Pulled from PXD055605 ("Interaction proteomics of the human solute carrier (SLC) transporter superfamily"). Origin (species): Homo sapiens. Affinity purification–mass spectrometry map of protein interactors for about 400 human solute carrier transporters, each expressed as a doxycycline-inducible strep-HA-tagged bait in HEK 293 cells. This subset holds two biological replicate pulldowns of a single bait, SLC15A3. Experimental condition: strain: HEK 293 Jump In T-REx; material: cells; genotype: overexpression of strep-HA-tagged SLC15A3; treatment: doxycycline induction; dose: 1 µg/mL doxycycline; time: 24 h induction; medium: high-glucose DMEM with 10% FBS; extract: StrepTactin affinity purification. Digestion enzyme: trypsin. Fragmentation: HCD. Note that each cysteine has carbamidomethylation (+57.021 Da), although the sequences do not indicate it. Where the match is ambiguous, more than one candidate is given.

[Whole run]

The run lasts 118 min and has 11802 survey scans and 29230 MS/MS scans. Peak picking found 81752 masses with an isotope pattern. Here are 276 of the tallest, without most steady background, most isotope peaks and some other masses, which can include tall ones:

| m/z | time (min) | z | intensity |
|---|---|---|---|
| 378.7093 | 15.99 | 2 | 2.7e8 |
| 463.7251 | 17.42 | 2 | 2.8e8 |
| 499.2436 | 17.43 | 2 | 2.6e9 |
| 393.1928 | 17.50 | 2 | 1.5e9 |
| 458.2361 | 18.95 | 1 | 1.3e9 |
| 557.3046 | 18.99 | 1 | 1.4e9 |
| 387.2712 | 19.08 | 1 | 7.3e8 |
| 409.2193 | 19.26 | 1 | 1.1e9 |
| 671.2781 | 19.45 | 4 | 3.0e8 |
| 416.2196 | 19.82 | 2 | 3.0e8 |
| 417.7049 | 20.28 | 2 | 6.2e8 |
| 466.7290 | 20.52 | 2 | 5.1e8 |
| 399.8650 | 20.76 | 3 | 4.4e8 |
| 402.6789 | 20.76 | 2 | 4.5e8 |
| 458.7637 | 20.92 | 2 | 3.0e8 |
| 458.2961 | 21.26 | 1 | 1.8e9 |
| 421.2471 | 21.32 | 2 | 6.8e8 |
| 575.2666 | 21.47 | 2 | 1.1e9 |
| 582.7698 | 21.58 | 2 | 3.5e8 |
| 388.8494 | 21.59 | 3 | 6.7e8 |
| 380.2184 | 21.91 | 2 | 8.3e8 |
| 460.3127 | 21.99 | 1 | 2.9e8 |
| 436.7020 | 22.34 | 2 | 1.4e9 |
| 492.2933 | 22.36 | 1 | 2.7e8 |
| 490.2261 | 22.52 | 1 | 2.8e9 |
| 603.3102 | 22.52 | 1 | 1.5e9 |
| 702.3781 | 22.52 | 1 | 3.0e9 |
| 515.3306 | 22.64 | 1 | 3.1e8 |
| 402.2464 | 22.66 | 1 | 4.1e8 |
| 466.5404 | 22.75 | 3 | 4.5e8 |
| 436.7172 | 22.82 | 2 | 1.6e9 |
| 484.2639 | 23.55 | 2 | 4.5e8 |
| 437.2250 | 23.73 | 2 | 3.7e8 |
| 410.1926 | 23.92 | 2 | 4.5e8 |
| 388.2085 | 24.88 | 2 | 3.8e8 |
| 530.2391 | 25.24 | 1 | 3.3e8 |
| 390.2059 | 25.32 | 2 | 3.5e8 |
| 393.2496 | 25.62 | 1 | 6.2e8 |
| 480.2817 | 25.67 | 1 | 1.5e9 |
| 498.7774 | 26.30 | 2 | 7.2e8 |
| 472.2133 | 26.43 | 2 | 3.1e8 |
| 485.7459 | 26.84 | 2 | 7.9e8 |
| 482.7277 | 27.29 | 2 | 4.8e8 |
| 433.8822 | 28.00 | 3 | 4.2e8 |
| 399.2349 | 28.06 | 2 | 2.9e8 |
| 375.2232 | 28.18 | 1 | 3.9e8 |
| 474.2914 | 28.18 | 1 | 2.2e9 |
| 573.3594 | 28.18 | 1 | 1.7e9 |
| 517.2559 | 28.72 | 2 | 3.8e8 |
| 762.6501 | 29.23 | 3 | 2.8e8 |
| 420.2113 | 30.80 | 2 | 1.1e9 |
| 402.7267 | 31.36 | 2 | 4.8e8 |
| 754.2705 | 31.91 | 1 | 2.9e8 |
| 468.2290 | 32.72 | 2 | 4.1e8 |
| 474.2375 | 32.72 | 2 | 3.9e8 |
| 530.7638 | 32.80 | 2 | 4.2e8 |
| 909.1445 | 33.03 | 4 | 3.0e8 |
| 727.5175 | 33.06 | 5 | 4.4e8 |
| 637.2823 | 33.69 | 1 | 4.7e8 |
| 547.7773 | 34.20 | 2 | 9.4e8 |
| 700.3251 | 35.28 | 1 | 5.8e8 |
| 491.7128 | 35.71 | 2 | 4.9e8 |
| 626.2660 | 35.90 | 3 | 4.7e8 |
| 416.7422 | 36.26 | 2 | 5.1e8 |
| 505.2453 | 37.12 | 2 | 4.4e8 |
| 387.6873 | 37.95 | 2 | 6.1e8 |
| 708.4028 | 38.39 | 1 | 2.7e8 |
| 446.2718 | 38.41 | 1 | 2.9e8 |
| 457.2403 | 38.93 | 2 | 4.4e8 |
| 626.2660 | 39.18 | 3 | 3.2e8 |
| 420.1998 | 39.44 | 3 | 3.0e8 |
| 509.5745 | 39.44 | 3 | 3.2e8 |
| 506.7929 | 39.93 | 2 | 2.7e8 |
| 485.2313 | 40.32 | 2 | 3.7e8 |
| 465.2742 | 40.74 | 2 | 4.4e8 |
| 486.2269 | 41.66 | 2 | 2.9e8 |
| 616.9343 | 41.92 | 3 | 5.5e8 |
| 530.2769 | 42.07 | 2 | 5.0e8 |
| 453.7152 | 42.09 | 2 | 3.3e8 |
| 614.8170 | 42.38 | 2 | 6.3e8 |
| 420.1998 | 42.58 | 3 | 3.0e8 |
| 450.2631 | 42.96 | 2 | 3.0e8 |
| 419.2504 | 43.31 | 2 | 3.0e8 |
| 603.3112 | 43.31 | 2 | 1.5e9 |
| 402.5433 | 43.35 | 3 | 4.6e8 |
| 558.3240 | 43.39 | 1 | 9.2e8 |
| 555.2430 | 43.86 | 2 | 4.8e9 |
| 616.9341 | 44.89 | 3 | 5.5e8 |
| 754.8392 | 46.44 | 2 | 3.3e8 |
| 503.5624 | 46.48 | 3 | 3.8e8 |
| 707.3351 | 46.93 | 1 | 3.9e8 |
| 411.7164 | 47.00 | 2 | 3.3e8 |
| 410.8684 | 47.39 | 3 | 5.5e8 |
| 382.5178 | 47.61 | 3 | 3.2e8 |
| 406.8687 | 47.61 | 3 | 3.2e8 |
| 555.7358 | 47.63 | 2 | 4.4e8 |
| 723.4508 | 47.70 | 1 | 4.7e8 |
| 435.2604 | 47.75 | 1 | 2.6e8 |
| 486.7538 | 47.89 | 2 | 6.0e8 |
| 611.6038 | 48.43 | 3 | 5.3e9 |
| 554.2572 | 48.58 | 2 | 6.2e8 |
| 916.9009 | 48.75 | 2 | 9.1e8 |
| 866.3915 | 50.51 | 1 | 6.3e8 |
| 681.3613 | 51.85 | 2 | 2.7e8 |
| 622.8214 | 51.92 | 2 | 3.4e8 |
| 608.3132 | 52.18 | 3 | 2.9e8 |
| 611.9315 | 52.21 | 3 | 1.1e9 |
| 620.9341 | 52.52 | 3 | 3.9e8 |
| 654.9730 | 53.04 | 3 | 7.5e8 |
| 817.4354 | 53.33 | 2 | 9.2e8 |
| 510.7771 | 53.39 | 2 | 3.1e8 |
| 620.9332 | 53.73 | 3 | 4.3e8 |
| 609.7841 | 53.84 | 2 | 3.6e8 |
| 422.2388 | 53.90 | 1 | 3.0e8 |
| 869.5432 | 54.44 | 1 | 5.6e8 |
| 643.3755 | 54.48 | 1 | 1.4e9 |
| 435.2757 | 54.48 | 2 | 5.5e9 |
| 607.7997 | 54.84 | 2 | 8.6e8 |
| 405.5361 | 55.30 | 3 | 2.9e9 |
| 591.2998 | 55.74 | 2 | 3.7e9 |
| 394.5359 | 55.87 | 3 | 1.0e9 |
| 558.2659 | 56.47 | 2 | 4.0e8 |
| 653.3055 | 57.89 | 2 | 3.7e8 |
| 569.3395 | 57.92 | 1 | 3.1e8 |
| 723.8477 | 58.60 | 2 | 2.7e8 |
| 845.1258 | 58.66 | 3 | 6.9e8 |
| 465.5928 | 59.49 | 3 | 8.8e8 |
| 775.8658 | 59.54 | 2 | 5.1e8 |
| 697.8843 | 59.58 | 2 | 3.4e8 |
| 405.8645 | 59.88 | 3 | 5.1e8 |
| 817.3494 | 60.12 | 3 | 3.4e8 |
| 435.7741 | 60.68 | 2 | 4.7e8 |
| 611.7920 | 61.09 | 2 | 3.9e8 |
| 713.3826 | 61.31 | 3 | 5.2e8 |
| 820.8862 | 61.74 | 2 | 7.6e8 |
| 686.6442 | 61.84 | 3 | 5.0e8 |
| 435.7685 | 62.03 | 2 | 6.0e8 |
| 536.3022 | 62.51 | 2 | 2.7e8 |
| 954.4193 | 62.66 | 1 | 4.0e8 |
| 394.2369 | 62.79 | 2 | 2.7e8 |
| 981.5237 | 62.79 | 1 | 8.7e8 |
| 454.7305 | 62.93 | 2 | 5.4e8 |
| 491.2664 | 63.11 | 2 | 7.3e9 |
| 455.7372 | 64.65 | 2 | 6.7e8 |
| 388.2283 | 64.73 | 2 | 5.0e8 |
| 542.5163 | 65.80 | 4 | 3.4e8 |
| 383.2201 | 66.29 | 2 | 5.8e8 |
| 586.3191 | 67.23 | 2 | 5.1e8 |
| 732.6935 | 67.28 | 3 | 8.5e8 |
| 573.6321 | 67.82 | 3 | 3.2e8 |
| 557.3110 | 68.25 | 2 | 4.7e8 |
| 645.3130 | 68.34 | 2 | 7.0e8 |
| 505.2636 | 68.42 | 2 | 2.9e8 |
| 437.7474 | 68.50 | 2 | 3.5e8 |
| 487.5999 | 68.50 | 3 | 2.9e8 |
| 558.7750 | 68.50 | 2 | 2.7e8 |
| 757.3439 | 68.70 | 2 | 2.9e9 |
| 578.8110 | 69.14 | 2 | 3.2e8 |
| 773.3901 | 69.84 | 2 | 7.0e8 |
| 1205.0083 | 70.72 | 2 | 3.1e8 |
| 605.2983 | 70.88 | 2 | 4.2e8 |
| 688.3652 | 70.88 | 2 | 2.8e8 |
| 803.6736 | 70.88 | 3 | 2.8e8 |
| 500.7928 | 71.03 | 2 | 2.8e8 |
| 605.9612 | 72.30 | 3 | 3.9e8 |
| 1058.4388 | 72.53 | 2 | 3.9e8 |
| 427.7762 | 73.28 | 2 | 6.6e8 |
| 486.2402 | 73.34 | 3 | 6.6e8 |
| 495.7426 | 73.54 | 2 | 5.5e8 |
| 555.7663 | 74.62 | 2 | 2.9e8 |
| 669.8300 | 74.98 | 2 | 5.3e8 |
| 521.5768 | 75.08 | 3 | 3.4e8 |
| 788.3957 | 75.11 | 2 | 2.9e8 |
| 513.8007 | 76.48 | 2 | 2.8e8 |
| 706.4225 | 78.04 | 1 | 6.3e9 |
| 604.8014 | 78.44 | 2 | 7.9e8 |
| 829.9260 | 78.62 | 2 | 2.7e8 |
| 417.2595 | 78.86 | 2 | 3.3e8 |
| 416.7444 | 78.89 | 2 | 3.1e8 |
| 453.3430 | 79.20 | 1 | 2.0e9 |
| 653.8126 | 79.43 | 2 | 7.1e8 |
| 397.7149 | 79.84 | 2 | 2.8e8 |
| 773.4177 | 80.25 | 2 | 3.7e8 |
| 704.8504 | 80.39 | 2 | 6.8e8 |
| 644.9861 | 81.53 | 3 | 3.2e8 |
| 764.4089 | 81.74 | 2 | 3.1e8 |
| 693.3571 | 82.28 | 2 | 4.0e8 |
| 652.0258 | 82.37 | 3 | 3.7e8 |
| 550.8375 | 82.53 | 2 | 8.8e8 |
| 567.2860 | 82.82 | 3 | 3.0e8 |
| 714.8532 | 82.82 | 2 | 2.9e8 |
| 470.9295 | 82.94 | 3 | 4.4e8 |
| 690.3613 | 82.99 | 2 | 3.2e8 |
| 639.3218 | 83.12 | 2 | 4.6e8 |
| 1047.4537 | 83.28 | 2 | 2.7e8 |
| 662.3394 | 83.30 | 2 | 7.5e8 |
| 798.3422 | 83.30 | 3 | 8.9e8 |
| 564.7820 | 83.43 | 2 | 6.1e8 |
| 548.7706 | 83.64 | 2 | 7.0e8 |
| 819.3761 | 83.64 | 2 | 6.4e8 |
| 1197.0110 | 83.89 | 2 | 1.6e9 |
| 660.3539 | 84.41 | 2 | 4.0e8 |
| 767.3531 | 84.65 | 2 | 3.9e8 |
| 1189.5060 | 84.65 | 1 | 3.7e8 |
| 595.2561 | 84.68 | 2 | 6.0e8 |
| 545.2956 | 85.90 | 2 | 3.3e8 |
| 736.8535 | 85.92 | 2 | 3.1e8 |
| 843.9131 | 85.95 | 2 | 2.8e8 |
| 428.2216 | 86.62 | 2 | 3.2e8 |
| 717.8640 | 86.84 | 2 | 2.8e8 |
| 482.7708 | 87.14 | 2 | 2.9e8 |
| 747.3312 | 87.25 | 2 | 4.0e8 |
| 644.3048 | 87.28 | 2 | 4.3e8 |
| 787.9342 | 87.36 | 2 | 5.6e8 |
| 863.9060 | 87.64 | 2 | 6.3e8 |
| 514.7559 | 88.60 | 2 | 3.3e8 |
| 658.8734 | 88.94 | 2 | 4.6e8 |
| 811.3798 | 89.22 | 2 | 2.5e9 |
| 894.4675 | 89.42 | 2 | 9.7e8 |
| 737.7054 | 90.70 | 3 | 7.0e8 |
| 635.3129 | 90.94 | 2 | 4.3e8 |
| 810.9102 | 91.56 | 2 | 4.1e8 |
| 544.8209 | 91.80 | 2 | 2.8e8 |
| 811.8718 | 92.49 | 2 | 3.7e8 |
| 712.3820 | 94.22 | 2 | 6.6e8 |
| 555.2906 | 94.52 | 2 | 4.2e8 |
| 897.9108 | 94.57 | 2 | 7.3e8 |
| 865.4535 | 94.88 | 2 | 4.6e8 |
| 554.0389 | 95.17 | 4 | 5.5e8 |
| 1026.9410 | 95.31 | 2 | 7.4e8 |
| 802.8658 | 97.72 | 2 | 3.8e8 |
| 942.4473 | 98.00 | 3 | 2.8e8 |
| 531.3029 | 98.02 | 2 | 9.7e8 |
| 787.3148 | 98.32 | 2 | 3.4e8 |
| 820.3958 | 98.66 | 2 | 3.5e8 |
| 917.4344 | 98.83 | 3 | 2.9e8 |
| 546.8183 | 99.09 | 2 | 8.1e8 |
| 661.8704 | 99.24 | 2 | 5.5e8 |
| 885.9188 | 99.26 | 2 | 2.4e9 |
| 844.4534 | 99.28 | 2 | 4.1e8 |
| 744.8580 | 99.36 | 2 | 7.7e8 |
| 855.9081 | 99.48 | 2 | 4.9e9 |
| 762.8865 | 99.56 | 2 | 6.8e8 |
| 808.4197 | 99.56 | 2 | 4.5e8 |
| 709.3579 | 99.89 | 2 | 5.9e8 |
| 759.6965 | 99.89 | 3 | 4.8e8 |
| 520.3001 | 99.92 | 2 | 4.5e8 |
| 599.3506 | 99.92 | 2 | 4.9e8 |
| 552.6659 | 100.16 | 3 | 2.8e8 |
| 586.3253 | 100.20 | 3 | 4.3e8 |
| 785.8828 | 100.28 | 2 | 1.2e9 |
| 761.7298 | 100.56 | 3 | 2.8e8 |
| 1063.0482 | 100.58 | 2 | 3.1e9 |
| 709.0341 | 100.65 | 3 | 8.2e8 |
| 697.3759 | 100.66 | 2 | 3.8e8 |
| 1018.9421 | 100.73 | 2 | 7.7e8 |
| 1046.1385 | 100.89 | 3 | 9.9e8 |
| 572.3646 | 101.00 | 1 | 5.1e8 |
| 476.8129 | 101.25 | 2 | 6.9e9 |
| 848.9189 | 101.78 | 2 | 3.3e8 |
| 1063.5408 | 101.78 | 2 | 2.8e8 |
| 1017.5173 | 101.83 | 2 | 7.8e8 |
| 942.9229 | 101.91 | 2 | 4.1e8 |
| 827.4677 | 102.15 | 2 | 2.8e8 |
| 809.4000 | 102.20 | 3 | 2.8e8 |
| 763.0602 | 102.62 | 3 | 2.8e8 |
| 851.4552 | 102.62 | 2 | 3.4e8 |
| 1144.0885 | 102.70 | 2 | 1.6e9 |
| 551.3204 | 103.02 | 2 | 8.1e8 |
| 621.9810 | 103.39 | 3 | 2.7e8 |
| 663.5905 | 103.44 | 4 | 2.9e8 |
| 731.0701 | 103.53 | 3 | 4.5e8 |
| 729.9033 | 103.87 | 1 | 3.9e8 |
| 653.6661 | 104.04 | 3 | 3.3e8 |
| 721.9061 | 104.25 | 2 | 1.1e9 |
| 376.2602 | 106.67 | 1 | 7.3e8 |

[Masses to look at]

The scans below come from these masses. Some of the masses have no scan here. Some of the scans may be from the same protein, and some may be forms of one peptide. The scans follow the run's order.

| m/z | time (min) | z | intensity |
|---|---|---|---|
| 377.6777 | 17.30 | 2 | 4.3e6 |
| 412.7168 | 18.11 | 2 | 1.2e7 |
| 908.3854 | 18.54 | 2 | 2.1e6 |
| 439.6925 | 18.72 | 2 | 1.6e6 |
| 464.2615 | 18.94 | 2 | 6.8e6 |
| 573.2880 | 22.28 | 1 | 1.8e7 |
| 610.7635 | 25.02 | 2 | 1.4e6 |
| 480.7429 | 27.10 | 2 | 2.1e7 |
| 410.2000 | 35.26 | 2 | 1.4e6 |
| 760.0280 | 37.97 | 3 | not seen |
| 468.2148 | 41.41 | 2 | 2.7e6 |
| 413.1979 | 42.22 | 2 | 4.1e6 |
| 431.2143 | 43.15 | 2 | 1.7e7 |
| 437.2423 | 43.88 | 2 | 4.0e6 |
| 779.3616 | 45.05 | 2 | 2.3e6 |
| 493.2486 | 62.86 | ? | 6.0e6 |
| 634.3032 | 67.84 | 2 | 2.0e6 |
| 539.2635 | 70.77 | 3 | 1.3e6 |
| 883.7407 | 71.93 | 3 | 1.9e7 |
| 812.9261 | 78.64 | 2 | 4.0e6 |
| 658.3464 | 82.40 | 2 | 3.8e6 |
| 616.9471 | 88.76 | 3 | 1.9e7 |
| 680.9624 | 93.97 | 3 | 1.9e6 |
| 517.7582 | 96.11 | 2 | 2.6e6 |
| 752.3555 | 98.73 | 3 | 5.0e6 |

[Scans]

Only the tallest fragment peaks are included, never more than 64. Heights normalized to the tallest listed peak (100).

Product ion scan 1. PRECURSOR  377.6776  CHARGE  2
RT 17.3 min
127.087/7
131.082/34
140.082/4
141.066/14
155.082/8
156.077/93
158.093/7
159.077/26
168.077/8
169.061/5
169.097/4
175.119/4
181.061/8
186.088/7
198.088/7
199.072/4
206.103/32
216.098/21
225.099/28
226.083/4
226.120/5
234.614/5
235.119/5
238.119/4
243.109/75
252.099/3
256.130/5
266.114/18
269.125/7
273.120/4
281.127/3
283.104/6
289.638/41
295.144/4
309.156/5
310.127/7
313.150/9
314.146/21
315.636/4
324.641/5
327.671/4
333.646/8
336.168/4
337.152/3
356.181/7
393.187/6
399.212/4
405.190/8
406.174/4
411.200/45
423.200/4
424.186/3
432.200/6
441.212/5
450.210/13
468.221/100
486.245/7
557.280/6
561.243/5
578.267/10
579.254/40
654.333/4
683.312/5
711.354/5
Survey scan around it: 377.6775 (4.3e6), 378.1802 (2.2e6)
Plausible peptides:
- SQGYGSR - 0.60
- anything else - 0.40
From: Keratin-associated protein 13-4 (KRTAP13-4, Q3LI77) (or a close relative), a common contaminant, if the peptide is right
Peak assignments: {"y1-NH3": 158.09, "y1": 175.12, "b2-H2O": 198.09, "b2-NH3": 199.07, "b2": 216.10, "b3": 273.12}

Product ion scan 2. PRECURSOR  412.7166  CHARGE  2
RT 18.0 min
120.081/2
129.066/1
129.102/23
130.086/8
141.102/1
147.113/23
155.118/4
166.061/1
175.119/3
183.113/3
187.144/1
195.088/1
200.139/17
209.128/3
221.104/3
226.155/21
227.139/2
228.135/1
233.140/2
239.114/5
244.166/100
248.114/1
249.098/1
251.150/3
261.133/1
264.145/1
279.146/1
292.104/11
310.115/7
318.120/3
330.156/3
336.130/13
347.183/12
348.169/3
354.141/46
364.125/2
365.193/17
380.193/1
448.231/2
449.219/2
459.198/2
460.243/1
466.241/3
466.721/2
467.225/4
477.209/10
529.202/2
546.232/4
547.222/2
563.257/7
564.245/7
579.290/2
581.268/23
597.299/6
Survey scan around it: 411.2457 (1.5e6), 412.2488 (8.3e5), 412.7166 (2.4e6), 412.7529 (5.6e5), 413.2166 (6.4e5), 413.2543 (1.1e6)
Plausible peptides:
- NIHTDPK - 0.99
From: G-protein coupled receptor-associated protein LMBRD2 (LMBRD2, Q68DH5)
Peak assignments: {"y1-H2O": 129.10, "y1-NH3": 130.09, "y1": 147.11, "a2": 200.14, "HT-H2O internal": 221.10, "y2-H2O": 226.16, "y2-NH3": 227.14, "b2": 228.14, "HT internal": 239.11, "y2": 244.17, "IH internal": 251.15, "HTD-H2O internal": 336.13, "b3-H2O": 347.18, "b3-NH3": 348.17, "HTD internal": 354.14, "b3": 365.19, "b4-H2O": 448.23, "b4-NH3": 449.22, "y4": 460.24, "b4": 466.24, "IHTD internal": 467.23, "b5-H2O": 563.26, "b5-NH3": 564.25, "y5-H2O": 579.29, "b5": 581.27, "y5": 597.30}

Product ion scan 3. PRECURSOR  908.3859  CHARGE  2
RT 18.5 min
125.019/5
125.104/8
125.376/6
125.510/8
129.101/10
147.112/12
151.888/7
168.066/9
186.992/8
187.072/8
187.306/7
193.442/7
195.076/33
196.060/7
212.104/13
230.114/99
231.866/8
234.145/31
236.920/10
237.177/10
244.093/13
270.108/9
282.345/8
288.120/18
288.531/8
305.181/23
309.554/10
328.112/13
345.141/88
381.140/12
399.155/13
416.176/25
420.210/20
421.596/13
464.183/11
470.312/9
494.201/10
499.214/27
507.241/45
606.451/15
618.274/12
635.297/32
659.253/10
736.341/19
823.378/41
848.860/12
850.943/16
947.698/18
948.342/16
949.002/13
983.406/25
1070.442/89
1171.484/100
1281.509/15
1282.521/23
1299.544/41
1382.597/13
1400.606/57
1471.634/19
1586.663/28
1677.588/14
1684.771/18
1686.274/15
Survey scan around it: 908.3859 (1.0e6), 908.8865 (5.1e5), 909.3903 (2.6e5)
Plausible peptides:
- TQDATQTSCSTQSDASK - 0.99
From: Prostaglandin E2 receptor EP2 subtype (PTGER2, P43116)
Peak assignments: {"y1-H2O": 129.10, "y1": 147.11, "DA internal": 187.07, "b2-H2O": 212.10, "b2": 230.11, "y2": 234.15, "QD internal": 244.09, "DAT-H2O internal": 270.11, "DAT internal": 288.12, "y3": 305.18, "b3-NH3": 328.11, "b3": 345.14, "b4-NH3": 399.16, "b4": 416.18, "y4": 420.21, "b5-H2O": 499.21, "y5": 507.24, "y6-NH3": 618.27, "y6": 635.30, "y7": 736.34, "y8": 823.38, "y16-H2O^2": 848.86, "y9": 983.41, "y10": 1070.44, "y11": 1171.48, "y12-NH3": 1282.52, "y12": 1299.54, "y13-H2O": 1382.60, "y13": 1400.61, "y14": 1471.63, "y15": 1586.66}

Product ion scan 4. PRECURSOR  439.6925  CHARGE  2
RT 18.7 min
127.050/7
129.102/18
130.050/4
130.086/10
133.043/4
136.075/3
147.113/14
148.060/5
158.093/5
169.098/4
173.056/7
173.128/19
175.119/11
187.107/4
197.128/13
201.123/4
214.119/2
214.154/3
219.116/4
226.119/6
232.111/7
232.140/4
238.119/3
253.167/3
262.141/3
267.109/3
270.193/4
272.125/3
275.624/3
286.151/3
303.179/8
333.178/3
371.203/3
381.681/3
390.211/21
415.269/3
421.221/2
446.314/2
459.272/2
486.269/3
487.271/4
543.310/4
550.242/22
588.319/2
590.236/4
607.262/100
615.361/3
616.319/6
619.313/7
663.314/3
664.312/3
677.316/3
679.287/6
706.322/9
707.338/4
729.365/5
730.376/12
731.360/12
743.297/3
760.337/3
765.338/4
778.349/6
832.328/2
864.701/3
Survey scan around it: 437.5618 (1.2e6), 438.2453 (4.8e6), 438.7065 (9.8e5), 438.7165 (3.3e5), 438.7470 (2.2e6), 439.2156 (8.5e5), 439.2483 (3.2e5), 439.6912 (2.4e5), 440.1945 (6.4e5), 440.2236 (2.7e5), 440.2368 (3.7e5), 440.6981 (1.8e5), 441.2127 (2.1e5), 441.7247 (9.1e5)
Plausible peptides:
- GDVGCSAGR - 0.99
From: Prostaglandin E2 receptor EP2 subtype (PTGER2, P43116)
Peak assignments: {"imm(C(cam))": 133.04, "y1-NH3": 158.09, "b2": 173.06, "y1": 175.12, "y2": 232.14, "y5-NH3^2": 267.11, "b3": 272.13, "y5^2": 275.62, "y3-NH3": 286.15, "y3": 303.18, "y4": 390.21, "y5": 550.24, "y6-NH3": 590.24, "y6": 607.26, "y7": 706.32}

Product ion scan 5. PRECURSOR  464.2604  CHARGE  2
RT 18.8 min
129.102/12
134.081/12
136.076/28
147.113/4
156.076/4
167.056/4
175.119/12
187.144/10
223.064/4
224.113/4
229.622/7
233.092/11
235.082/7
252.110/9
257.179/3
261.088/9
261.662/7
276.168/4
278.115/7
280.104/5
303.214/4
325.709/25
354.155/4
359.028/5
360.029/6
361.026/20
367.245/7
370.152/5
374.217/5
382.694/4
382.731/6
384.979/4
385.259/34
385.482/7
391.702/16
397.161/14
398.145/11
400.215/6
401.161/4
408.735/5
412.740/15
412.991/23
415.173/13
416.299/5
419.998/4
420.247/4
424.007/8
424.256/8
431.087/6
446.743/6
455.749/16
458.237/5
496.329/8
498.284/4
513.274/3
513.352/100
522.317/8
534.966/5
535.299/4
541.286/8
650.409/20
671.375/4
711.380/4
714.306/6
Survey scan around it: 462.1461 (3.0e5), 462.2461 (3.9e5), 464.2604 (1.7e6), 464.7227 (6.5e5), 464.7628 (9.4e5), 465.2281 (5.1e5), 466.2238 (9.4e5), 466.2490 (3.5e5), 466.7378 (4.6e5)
Plausible peptides:
- YNHPLRK - 0.99
From: G-protein coupled receptor-associated protein LMBRD2 (LMBRD2, Q68DH5)
Peak assignments: {"y1-H2O": 129.10, "imm(Y)": 136.08, "y1": 147.11, "NH-CO internal": 224.11, "NH internal": 252.11, "y4^2": 257.18, "b2-NH3": 261.09, "b2": 278.12, "y2": 303.21, "y5^2": 325.71, "PLR internal": 367.25, "y6-NH3^2": 374.22, "b6-NH3^2": 382.69, "y6^2": 382.73, "b3-H2O": 397.16, "b3-NH3": 398.15, "b3": 415.17, "y3": 416.30, "p-NH3^2": 455.75, "y4-NH3": 496.33, "y4": 513.35, "y5": 650.41}

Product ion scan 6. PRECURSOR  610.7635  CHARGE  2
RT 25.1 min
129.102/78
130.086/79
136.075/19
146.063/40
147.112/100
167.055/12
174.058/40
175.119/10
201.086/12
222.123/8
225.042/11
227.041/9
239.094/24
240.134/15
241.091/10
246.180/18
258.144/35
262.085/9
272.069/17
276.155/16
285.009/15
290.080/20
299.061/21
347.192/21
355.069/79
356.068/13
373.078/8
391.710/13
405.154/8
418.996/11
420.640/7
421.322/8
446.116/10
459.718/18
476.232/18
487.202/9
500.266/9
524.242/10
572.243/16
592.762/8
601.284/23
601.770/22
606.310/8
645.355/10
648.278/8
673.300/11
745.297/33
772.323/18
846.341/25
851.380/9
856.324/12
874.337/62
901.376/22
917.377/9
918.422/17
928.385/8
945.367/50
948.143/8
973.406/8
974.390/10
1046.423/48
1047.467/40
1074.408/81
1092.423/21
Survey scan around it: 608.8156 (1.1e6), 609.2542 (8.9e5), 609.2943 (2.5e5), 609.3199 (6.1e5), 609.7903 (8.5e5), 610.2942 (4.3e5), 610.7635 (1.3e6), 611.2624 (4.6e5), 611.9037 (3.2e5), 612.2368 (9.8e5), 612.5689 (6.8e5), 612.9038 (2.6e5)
Plausible peptides:
- (ac)-MEGNRDEAEK - 0.99
From: DnaJ homolog subfamily B member 14 (DNAJB14, Q8TBM8)
Peak assignments: {"y1-H2O": 129.10, "y1-NH3": 130.09, "a1": 146.06, "y1": 147.11, "b1": 174.06, "EA internal": 201.09, "y2-H2O": 258.14, "y2": 276.16, "y3": 347.19, "y8^2": 459.72, "y4": 476.23, "y9^2": 524.24, "p-H2O^2": 601.77, "b6": 745.30, "a7": 846.34, "b7-H2O": 856.32, "b7": 874.34, "a8": 917.38, "y8": 918.42, "b8": 945.37, "a9": 1046.42, "y9": 1047.47, "b9": 1074.41}

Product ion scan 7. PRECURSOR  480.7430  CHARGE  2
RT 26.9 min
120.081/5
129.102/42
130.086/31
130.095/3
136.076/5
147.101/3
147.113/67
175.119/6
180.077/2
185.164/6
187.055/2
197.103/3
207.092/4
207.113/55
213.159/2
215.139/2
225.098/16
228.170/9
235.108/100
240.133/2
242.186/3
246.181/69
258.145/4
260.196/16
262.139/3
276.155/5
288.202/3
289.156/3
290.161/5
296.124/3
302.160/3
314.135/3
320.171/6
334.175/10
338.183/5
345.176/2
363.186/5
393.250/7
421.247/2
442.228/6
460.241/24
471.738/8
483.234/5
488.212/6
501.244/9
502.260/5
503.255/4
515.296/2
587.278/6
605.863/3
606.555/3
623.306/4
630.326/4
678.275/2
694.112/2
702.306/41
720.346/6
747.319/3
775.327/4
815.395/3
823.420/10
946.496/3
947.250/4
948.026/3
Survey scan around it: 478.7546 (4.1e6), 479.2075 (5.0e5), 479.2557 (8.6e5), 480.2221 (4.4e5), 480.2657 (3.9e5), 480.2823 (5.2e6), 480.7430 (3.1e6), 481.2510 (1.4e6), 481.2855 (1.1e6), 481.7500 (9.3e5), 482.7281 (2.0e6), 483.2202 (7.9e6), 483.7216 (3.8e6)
Plausible peptides:
- HSIYPSEK - 0.99
From: G-protein coupled receptor-associated protein LMBRD2 (LMBRD2, Q68DH5)
Peak assignments: {"y1-H2O": 129.10, "y1-NH3": 130.09, "imm(Y)": 136.08, "y1": 147.11, "a2": 197.10, "b2": 225.10, "y2-H2O": 258.15, "y2": 276.16, "PSE-H2O internal": 296.12, "PSE internal": 314.14, "b3-H2O": 320.17, "b3": 338.18, "y3-H2O": 345.18, "y3": 363.19, "y4-H2O": 442.23, "y4": 460.24, "p-H2O^2": 471.74, "b4-H2O": 483.23, "b4": 501.24, "y5": 623.31, "y7": 823.42}

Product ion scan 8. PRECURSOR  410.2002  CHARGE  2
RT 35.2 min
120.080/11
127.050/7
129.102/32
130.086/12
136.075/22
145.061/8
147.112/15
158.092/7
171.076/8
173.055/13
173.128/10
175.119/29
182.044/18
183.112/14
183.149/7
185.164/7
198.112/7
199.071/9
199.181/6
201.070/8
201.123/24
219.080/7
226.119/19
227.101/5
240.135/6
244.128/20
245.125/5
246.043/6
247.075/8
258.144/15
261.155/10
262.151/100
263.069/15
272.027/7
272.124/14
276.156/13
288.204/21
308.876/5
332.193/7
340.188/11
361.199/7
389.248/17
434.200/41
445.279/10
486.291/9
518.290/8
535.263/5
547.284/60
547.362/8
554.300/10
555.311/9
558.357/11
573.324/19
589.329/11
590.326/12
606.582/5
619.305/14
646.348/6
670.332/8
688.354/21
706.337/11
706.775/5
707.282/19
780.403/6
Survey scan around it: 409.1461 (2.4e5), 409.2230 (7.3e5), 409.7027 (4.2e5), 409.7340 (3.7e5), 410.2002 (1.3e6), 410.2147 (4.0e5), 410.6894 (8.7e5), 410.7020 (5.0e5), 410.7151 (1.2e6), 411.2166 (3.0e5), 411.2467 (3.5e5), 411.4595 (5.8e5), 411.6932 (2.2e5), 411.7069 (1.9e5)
Plausible peptides:
- MDSPLEK - 0.85
- MDSPIEK - 0.05
The sequence fits with Ile and with Leu.
From: Solute carrier family 41 member 2 (SLC41A2, Q96JW4) (or a close relative)
Peak assignments (first sequence): {"y1-H2O": 129.10, "y1-NH3": 130.09, "y1": 147.11, "a2": 219.08, "b2": 247.08, "y2-H2O": 258.14, "y2": 276.16, "y4": 486.29, "y5-H2O": 555.31, "y5": 573.32, "y6-H2O": 670.33, "y6": 688.35}

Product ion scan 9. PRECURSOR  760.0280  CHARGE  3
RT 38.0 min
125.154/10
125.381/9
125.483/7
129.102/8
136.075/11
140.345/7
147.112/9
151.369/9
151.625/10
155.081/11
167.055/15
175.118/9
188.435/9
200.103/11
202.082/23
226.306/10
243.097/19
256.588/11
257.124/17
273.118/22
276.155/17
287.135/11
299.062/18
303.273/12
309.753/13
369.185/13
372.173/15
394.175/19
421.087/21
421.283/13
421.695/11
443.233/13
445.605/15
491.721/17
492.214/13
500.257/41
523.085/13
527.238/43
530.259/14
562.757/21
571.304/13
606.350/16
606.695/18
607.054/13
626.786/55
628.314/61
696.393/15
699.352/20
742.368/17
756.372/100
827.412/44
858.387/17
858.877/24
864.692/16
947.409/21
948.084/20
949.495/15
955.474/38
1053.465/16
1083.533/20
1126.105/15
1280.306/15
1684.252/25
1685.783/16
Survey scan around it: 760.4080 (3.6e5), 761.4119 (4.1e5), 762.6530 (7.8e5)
Plausible peptides:
- SGGAPGAGGAGGAGGAAAGAGAAGAGAGGPGGR - 0.90
From: Frizzled-8 (FZD8, Q9H461)
Peak assignments: {"y1": 175.12, "GAA internal": 200.10, "b3": 202.08, "AGGA internal": 257.12, "b4": 273.12, "y4-NH3": 369.19, "y5": 443.23, "y6": 500.26, "y8": 628.31, "y9": 699.35, "y10": 756.37, "y11": 827.41, "y13": 955.47, "b16": 1053.47, "y15": 1083.53}

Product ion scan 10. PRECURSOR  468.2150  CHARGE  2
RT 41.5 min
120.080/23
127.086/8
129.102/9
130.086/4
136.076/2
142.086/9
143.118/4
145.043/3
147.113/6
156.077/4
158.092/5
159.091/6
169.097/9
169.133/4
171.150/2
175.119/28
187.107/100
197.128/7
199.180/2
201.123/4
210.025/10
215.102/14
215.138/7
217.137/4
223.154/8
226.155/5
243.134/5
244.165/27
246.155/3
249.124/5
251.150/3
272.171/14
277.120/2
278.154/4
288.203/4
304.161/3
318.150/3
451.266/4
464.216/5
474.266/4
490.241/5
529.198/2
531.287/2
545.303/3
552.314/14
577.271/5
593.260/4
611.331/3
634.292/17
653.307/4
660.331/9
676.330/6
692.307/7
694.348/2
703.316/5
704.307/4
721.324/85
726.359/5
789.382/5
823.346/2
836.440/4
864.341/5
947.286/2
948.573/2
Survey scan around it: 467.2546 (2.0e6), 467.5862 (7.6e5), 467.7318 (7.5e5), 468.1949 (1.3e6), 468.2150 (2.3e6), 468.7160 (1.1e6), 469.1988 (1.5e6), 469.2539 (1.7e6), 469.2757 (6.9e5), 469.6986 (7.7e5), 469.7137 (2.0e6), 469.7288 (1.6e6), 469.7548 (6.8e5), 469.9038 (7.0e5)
Plausible peptides:
- DVSGSWER - 0.99
From: Reticulophagy regulator 3 (RETREG3, Q86VR2)
Peak assignments: {"y1-NH3": 158.09, "imm(W)": 159.09, "y1": 175.12, "a2": 187.11, "b2": 215.10, "y2": 304.16, "y3": 490.24, "y4": 577.27, "y5": 634.29, "y6-H2O": 703.32, "y6": 721.32}

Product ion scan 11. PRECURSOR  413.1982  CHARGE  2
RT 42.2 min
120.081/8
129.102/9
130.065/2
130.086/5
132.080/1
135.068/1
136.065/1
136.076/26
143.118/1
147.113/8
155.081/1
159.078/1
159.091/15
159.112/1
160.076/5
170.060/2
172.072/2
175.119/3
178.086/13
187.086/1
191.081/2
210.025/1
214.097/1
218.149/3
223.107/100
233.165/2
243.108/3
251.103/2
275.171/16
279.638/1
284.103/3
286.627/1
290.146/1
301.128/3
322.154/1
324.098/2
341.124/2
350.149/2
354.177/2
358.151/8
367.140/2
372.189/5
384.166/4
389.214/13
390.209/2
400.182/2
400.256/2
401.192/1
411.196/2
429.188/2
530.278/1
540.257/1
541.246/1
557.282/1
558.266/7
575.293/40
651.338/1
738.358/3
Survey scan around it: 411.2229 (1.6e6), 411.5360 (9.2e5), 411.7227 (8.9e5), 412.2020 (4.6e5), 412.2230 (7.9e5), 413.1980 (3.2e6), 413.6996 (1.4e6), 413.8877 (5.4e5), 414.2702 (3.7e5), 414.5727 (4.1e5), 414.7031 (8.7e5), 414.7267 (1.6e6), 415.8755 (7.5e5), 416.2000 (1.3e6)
Plausible peptides:
- SYWNGAK - 0.99
From: G-protein coupled receptor-associated protein LMBRD2 (LMBRD2, Q68DH5)
Peak assignments: {"y1-H2O": 129.10, "y1-NH3": 130.09, "imm(Y)": 136.08, "y1": 147.11, "imm(W)": 159.09, "NG internal": 172.07, "y2": 218.15, "a2": 223.11, "NGA internal": 243.11, "b2": 251.10, "y3": 275.17, "y5-NH3^2": 279.64, "WN internal": 301.13, "YW-CO internal": 322.15, "YW internal": 350.15, "WNG internal": 358.15, "y4-NH3": 372.19, "y4": 389.21, "WNGA internal": 429.19, "y5-NH3": 558.27, "y5": 575.29, "y6": 738.36}

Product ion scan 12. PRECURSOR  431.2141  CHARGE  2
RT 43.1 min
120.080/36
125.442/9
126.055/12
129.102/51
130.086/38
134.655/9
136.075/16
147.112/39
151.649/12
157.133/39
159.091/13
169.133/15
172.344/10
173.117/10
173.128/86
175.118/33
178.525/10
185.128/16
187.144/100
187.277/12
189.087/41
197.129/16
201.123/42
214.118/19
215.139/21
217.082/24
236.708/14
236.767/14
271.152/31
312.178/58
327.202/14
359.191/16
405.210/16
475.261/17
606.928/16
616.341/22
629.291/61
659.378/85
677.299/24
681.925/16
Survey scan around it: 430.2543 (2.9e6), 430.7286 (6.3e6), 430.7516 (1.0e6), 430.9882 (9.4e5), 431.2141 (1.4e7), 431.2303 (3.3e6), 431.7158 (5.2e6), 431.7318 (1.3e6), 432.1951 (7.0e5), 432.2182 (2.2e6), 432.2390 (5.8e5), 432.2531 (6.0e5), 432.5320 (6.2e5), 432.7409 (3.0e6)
Plausible peptides: none found

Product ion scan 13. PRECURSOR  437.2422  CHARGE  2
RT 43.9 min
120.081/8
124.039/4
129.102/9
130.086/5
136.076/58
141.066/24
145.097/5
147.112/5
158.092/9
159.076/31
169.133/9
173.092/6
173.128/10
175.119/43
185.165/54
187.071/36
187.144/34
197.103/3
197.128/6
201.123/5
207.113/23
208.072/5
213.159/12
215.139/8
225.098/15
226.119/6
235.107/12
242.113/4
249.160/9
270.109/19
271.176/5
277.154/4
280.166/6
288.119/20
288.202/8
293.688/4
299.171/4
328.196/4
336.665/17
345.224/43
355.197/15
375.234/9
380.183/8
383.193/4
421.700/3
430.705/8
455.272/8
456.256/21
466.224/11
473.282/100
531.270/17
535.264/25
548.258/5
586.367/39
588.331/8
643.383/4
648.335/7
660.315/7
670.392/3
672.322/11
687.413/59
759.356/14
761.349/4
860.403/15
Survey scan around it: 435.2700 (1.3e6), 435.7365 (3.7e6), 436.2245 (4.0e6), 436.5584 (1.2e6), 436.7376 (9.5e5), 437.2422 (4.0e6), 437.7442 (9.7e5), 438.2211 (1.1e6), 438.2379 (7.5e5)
Plausible peptides:
- GETIQGLR - 0.99
From: Translation initiation factor eIF2B subunit alpha (EIF2B1, Q14232)
Peak assignments: {"y1-NH3": 158.09, "a2": 159.08, "y1": 175.12, "b2": 187.07, "TI-CO internal": 187.14, "TI-H2O internal": 197.13, "TI internal": 215.14, "b3-H2O": 270.11, "y2-NH3": 271.18, "b3": 288.12, "y2": 288.20, "y5^2": 293.69, "IQG internal": 299.17, "y3-NH3": 328.20, "y3": 345.22, "b4-H2O": 383.19, "y4-H2O": 455.27, "y4-NH3": 456.26, "y4": 473.28, "y5": 586.37, "y6-NH3": 670.39, "y6": 687.41}

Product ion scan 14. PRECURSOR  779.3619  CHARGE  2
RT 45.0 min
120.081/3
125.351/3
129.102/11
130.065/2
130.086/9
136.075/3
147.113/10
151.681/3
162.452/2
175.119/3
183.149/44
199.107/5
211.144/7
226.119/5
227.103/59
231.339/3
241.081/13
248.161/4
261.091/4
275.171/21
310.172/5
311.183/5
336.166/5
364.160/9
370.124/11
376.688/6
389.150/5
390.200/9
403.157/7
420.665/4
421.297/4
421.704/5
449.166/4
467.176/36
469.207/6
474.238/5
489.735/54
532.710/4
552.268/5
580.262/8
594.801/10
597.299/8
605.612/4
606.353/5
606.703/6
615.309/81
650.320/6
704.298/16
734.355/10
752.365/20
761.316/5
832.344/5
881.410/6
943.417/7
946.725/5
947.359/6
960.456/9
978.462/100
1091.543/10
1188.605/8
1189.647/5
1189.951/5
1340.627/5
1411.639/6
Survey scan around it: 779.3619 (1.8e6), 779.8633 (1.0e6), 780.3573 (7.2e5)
Plausible peptides:
- (pyro)-QEEPLPEHPQDGAK - 0.99
From: Multidrug and toxin extrusion protein 1 (SLC47A1, Q96FL8)
Peak assignments: {"y1-H2O": 129.10, "y1-NH3": 130.09, "y1": 147.11, "PL-CO internal": 183.15, "EP-CO internal": 199.11, "PL internal": 211.14, "PQ internal": 226.12, "EP internal": 227.10, "b2": 241.08, "y3": 275.17, "PEH internal": 364.16, "b3": 370.12, "y7^2": 376.69, "y4": 390.20, "b4-H2O": 449.17, "b4": 467.18, "PQDGA internal": 469.21, "y9^2": 489.74, "a5": 552.27, "b5": 580.26, "y11^2": 594.80, "y6-H2O": 597.30, "y6": 615.31, "y12-H2O^2": 650.32, "PEHPQD internal": 704.30, "y7-H2O": 734.36, "y7": 752.37, "y8": 881.41, "b8": 943.42, "y9-H2O": 960.46, "y9": 978.46, "y10": 1091.54, "y11": 1188.61}

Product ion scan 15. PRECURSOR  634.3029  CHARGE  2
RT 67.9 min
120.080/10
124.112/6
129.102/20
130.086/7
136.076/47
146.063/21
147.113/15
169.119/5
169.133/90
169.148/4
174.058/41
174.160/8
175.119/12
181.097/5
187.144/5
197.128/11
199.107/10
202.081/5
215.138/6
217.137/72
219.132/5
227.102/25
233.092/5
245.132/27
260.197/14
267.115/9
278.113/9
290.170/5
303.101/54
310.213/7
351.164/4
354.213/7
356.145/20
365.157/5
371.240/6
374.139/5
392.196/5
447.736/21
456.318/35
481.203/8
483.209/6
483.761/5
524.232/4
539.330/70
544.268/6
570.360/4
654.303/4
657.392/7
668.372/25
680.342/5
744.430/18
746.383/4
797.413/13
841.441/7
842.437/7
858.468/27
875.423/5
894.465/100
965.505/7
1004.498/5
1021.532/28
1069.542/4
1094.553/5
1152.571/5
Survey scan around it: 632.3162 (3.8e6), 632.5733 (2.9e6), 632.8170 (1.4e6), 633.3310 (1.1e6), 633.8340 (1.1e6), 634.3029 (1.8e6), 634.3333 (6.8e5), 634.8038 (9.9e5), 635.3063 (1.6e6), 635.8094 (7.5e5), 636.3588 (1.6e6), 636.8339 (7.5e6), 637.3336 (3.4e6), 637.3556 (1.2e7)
Plausible peptides:
- (ac)-MEAPEEPAPVR - 0.99
From: Multidrug and toxin extrusion protein 1 (SLC47A1, Q96FL8)
Peak assignments: {"a1": 146.06, "b1": 174.06, "y1": 175.12, "b2": 303.10, "y3-NH3": 354.21, "PEE internal": 356.15, "y3": 371.24, "b3": 374.14, "y8^2": 447.74, "PEEPA internal": 524.23, "y5": 539.33, "y6": 668.37, "y7": 797.41, "y8": 894.47, "y9": 965.51, "y10": 1094.55}

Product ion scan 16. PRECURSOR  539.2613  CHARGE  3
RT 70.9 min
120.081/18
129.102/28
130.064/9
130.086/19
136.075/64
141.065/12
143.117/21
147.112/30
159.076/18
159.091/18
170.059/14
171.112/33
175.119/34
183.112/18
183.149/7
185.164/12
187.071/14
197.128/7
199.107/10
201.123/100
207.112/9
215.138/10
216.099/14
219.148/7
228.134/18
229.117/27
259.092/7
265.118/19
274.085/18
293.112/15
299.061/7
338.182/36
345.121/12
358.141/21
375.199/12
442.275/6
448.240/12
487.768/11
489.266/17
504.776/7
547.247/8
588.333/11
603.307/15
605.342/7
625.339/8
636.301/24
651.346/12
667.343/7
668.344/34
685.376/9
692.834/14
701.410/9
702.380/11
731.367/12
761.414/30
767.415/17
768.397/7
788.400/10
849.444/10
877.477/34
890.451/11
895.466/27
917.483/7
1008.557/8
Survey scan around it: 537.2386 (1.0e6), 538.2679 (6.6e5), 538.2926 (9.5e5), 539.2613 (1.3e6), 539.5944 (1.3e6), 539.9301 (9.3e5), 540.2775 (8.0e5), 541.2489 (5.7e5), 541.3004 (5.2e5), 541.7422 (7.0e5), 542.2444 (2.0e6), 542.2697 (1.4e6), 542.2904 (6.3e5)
Plausible peptides:
- GEYEELGAVEQHVR - 0.90
From: Frizzled-8 (FZD8, Q9H461)
Peak assignments: {"imm(Y)": 136.08, "a2": 159.08, "y1": 175.12, "b2": 187.07, "y8^2": 448.24, "y5": 668.34, "y6": 767.42, "y8": 895.47, "y9": 1008.56}
Probable second peptide in the scan: INFVIDNNK, 2+, precursor 538.79. Ions: y1 147.11, b2 228.13, b3 375.20, y5 603.31, b6 702.38, y7 849.44

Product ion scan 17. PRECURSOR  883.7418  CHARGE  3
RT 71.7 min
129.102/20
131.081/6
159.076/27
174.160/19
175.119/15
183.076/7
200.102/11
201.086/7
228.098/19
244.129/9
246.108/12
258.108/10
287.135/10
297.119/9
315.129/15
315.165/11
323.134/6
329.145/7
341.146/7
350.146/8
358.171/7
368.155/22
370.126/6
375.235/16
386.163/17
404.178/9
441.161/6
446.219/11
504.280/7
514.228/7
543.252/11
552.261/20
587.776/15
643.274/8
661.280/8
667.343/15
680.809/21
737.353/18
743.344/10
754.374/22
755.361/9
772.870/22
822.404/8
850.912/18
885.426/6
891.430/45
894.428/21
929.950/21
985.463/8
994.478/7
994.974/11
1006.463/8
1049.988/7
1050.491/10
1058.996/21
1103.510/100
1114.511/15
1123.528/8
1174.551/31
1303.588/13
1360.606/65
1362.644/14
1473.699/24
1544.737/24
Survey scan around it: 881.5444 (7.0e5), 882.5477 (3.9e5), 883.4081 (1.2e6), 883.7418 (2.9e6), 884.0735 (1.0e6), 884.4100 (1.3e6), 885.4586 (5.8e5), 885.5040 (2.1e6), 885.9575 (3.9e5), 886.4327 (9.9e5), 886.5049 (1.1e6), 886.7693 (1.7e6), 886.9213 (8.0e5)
Plausible peptides: unassigned

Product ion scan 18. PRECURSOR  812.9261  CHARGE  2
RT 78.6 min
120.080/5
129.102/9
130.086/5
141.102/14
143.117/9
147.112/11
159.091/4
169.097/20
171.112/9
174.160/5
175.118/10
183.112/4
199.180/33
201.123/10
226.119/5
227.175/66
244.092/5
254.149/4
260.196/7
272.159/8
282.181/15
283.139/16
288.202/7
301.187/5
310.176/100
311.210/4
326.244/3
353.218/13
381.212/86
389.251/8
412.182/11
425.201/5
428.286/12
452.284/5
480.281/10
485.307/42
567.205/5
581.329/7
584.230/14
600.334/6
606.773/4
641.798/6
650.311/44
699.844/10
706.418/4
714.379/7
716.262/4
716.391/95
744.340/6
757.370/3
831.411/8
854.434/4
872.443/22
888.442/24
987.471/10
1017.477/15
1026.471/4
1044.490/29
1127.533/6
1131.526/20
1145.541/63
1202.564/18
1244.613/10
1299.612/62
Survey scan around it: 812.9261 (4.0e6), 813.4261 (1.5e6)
Plausible peptides:
- LLVPANEGDPTETLR - 0.90
From: Tumor necrosis factor receptor superfamily member 10B (TNFRSF10B, O14763)
Peak assignments: {"y1": 175.12, "a2": 199.18, "b2": 227.18, "PAN internal": 283.14, "y2": 288.20, "b3": 326.24, "y3": 389.25, "PANE internal": 412.18, "PANEGD internal": 584.23, "y12-NH3^2": 641.80, "y12^2": 650.31, "y13^2": 699.84, "y6": 716.39, "y7": 831.41, "y8": 888.44, "y9": 1017.48, "y10": 1131.53, "y11": 1202.56, "y12": 1299.61}

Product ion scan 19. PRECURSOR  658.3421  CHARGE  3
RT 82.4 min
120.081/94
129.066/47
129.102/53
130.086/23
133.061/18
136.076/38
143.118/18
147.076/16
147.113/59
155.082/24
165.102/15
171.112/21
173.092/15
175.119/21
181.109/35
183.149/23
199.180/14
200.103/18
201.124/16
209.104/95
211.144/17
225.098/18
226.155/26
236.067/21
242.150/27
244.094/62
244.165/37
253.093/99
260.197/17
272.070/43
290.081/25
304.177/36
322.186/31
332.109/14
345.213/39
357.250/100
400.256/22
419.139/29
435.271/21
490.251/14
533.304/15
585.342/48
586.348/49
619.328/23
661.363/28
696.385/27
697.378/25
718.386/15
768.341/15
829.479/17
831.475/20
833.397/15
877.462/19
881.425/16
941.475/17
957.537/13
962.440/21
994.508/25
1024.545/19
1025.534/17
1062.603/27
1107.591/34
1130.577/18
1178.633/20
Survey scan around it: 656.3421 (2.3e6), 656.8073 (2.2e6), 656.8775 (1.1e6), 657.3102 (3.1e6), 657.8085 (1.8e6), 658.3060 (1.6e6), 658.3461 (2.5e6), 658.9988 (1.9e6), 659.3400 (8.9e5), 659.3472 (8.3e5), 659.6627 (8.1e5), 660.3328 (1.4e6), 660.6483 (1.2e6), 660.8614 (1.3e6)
Plausible peptides:
- EGHVMLSVEGTGLQASSLR picked at isotope +2 - 0.60
- KPFIAAWNAPTDQCLIK - 0.05
- anything else - 0.35
The evidence is split between these peptides.
From: Cadherin EGF LAG seven-pass G-type receptor 2 (CELSR2, Q9HCU4), if the peptide is right
Peak assignments (first sequence): {"y1": 175.12, "y5": 533.30, "y6": 661.36, "y8": 831.48, "b17-H2O^2": 833.40}

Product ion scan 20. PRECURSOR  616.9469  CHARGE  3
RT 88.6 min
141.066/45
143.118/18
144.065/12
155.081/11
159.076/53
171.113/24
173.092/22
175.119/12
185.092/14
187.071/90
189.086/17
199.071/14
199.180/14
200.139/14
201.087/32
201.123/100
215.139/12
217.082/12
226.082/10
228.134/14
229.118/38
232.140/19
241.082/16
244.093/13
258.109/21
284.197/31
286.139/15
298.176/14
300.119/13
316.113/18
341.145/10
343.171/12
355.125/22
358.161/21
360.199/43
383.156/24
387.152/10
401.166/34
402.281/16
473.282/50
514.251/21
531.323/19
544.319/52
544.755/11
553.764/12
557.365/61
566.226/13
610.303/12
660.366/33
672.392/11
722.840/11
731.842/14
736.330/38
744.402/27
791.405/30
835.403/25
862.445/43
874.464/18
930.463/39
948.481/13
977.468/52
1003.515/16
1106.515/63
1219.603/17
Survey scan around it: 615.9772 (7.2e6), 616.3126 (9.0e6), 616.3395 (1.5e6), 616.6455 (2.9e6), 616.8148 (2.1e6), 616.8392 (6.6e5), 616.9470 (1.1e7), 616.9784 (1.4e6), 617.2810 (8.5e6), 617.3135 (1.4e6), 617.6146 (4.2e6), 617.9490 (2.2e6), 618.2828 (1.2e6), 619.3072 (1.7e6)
Plausible peptides:
- ADAEENLEDAMEEVRK - 0.99
From: G-protein coupled receptor-associated protein LMBRD2 (LMBRD2, Q68DH5)
Peak assignments: {"a2": 159.08, "b2": 187.07, "b3": 258.11, "DAE internal": 316.11, "LED internal": 358.16, "b4": 387.15, "y3": 402.28, "y4": 531.32, "y9-H2O^2": 544.76, "y9^2": 553.76, "y10^2": 610.30, "y5": 660.37, "y12-H2O^2": 722.84, "y12^2": 731.84, "y6": 791.41, "y7": 862.45, "y8": 977.47, "y9": 1106.52, "y10": 1219.60}

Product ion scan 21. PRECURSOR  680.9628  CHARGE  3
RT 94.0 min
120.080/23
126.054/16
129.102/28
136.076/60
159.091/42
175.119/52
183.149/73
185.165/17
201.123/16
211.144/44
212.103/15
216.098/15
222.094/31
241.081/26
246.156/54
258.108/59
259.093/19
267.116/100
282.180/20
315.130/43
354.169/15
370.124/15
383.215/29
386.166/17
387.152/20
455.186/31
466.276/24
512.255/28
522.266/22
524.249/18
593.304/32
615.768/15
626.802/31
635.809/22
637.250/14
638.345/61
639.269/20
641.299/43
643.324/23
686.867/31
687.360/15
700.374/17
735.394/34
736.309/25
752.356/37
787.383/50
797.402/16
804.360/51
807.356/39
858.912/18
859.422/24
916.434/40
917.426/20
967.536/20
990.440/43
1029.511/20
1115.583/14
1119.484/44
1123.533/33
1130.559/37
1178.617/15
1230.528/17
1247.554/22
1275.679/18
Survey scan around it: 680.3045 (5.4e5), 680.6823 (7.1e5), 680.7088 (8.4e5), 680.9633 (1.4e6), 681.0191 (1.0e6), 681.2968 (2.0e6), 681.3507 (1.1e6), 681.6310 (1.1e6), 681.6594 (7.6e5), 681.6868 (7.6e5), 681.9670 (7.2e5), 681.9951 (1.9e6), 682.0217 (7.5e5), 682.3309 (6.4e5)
Plausible peptides:
- MYQEEIQEWYEEHAR - 0.99
From: Two pore channel protein 1 (TPCN1, Q9ULQ1)
Peak assignments: {"imm(Y)": 136.08, "imm(W)": 159.09, "y1": 175.12, "y2": 246.16, "a2": 267.12, "y3": 383.22, "QEE internal": 387.15, "y4": 512.26, "y9-NH3^2": 615.77, "y5": 641.30, "y6": 804.36, "y7": 990.44, "y8": 1119.48, "y9-NH3": 1230.53, "y9": 1247.55}

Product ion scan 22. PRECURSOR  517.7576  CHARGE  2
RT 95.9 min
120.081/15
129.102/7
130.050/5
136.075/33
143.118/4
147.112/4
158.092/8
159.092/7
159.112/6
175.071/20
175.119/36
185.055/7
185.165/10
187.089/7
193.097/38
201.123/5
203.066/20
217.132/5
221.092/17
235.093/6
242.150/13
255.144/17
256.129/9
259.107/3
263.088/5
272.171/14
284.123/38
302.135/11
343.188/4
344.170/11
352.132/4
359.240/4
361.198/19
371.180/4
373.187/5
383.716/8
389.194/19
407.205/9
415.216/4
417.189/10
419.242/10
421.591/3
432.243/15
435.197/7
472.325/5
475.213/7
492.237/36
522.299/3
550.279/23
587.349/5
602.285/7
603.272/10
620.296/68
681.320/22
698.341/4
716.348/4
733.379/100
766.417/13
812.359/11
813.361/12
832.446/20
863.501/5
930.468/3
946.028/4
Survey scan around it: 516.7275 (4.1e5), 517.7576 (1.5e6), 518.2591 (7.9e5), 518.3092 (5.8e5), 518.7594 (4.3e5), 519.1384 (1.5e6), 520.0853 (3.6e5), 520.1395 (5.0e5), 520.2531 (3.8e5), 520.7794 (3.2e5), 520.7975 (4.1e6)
Plausible peptides:
- DSVLQMWR - 0.99
From: Transmembrane protein 177 (TMEM177, Q53S58)
Peak assignments: {"y1-NH3": 158.09, "imm(W)": 159.09, "a2": 175.07, "y1": 175.12, "b2-H2O": 185.06, "b2": 203.07, "LQ internal": 242.15, "b3-H2O": 284.12, "b3": 302.14, "y2-H2O": 343.19, "y2-NH3": 344.17, "y2": 361.20, "LQM internal": 373.19, "b4": 415.22, "y3-NH3": 475.21, "y3": 492.24, "y4-H2O": 602.29, "y4-NH3": 603.27, "y4": 620.30, "y5-NH3": 716.35, "y5": 733.38, "y6": 832.45}

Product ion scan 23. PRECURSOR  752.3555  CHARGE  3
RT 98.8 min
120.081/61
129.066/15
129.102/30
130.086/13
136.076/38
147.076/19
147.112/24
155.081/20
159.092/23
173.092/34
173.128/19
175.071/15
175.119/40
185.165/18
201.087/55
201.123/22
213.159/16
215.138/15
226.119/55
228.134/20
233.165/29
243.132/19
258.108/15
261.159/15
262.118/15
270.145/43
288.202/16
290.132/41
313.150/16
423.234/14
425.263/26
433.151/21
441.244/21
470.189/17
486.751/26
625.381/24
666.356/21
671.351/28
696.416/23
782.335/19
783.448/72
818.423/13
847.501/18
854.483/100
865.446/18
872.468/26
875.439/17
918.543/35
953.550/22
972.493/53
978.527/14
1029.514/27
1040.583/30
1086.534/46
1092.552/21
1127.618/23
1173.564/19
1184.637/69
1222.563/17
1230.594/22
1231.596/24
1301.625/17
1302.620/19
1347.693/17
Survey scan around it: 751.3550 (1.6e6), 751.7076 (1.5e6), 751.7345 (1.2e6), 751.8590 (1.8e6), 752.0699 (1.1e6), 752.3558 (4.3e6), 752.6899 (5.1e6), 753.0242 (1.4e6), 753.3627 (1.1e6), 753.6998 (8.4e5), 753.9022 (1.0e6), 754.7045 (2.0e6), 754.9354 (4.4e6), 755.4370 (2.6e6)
Plausible peptides:
- SSIEDDFNYGSSVASATVHIR - 0.99
From: Protein lifeguard 4 (TMBIM4, Q9HC24)
Peak assignments: {"imm(F)": 120.08, "imm(Y)": 136.08, "a2": 147.08, "b2": 175.07, "y1": 175.12, "b3-H2O": 270.15, "y2": 288.20, "y3": 425.26, "y5": 625.38, "y6": 696.42, "y7": 783.45, "y8": 854.48, "y9": 953.55, "y10": 1040.58, "y11": 1127.62, "y12": 1184.64, "y13": 1347.69}

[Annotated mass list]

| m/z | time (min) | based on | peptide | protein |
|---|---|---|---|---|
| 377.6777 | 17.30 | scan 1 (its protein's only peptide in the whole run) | SQGYGSR (uncertain) | KRTAP13-4 (or a close relative), a contaminant, if the peptide is right (rests on one peptide) |
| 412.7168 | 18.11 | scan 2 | NIHTDPK | LMBRD2 |
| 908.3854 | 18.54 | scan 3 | TQDATQTSCSTQSDASK | PTGER2 |
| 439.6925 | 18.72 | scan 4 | GDVGCSAGR | PTGER2 |
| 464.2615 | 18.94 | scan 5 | YNHPLRK | LMBRD2 |
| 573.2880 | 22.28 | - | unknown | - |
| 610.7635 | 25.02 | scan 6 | (ac)-MEGNRDEAEK | DNAJB14 |
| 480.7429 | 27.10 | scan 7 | HSIYPSEK | LMBRD2 |
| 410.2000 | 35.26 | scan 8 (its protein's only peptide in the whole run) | MDSPLEK | SLC41A2 (or a close relative) (rests on one peptide) |
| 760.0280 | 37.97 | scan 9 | SGGAPGAGGAGGAGGAAAGAGAAGAGAGGPGGR | FZD8 |
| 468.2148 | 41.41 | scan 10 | DVSGSWER | RETREG3 |
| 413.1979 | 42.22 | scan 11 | SYWNGAK | LMBRD2 |
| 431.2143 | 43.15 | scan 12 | unknown | - |
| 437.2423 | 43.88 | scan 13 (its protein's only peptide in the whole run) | GETIQGLR | EIF2B1 (rests on one peptide) |
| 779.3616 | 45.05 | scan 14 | (pyro)-QEEPLPEHPQDGAK | SLC47A1 |
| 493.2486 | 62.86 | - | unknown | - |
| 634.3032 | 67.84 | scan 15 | (ac)-MEAPEEPAPVR | SLC47A1 |
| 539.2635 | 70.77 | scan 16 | GEYEELGAVEQHVR | FZD8 |
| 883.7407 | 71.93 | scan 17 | unknown | - |
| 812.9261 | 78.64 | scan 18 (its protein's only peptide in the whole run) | LLVPANEGDPTETLR | TNFRSF10B (rests on one peptide) |
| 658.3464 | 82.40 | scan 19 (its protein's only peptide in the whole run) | EGHVMLSVEGTGLQASSLR picked at isotope +2 (uncertain) | CELSR2, if the peptide is right (rests on one peptide) |
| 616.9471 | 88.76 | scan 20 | ADAEENLEDAMEEVRK | LMBRD2 |
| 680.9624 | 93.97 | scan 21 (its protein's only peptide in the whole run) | MYQEEIQEWYEEHAR | TPCN1 (rests on one peptide) |
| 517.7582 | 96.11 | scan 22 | DSVLQMWR | TMEM177 |
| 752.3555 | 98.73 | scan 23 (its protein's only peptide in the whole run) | SSIEDDFNYGSSVASATVHIR | TMBIM4 (rests on one peptide) |

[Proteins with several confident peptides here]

- Scans 2, 5, 7, 11 and 20: 5 peptides of G-protein coupled receptor-associated protein LMBRD2 (LMBRD2, Q68DH5). These scans cover residues 212-218, 238-253, 260-266, 297-304 and 615-621 of its 695 residues.
- Scans 3 and 4: 2 peptides of Prostaglandin E2 receptor EP2 subtype (PTGER2, P43116). These scans cover residues 52-60 and 338-354 of its 358 residues.
- Scans 9 and 16: 2 peptides of Frizzled-8 (FZD8, Q9H461). These scans cover residues 341-387 of its 694 residues.
- Scans 14 and 15: 2 peptides of Multidrug and toxin extrusion protein 1 (SLC47A1, Q96FL8). These scans cover residues 1-11 and 523-536 of its 570 residues.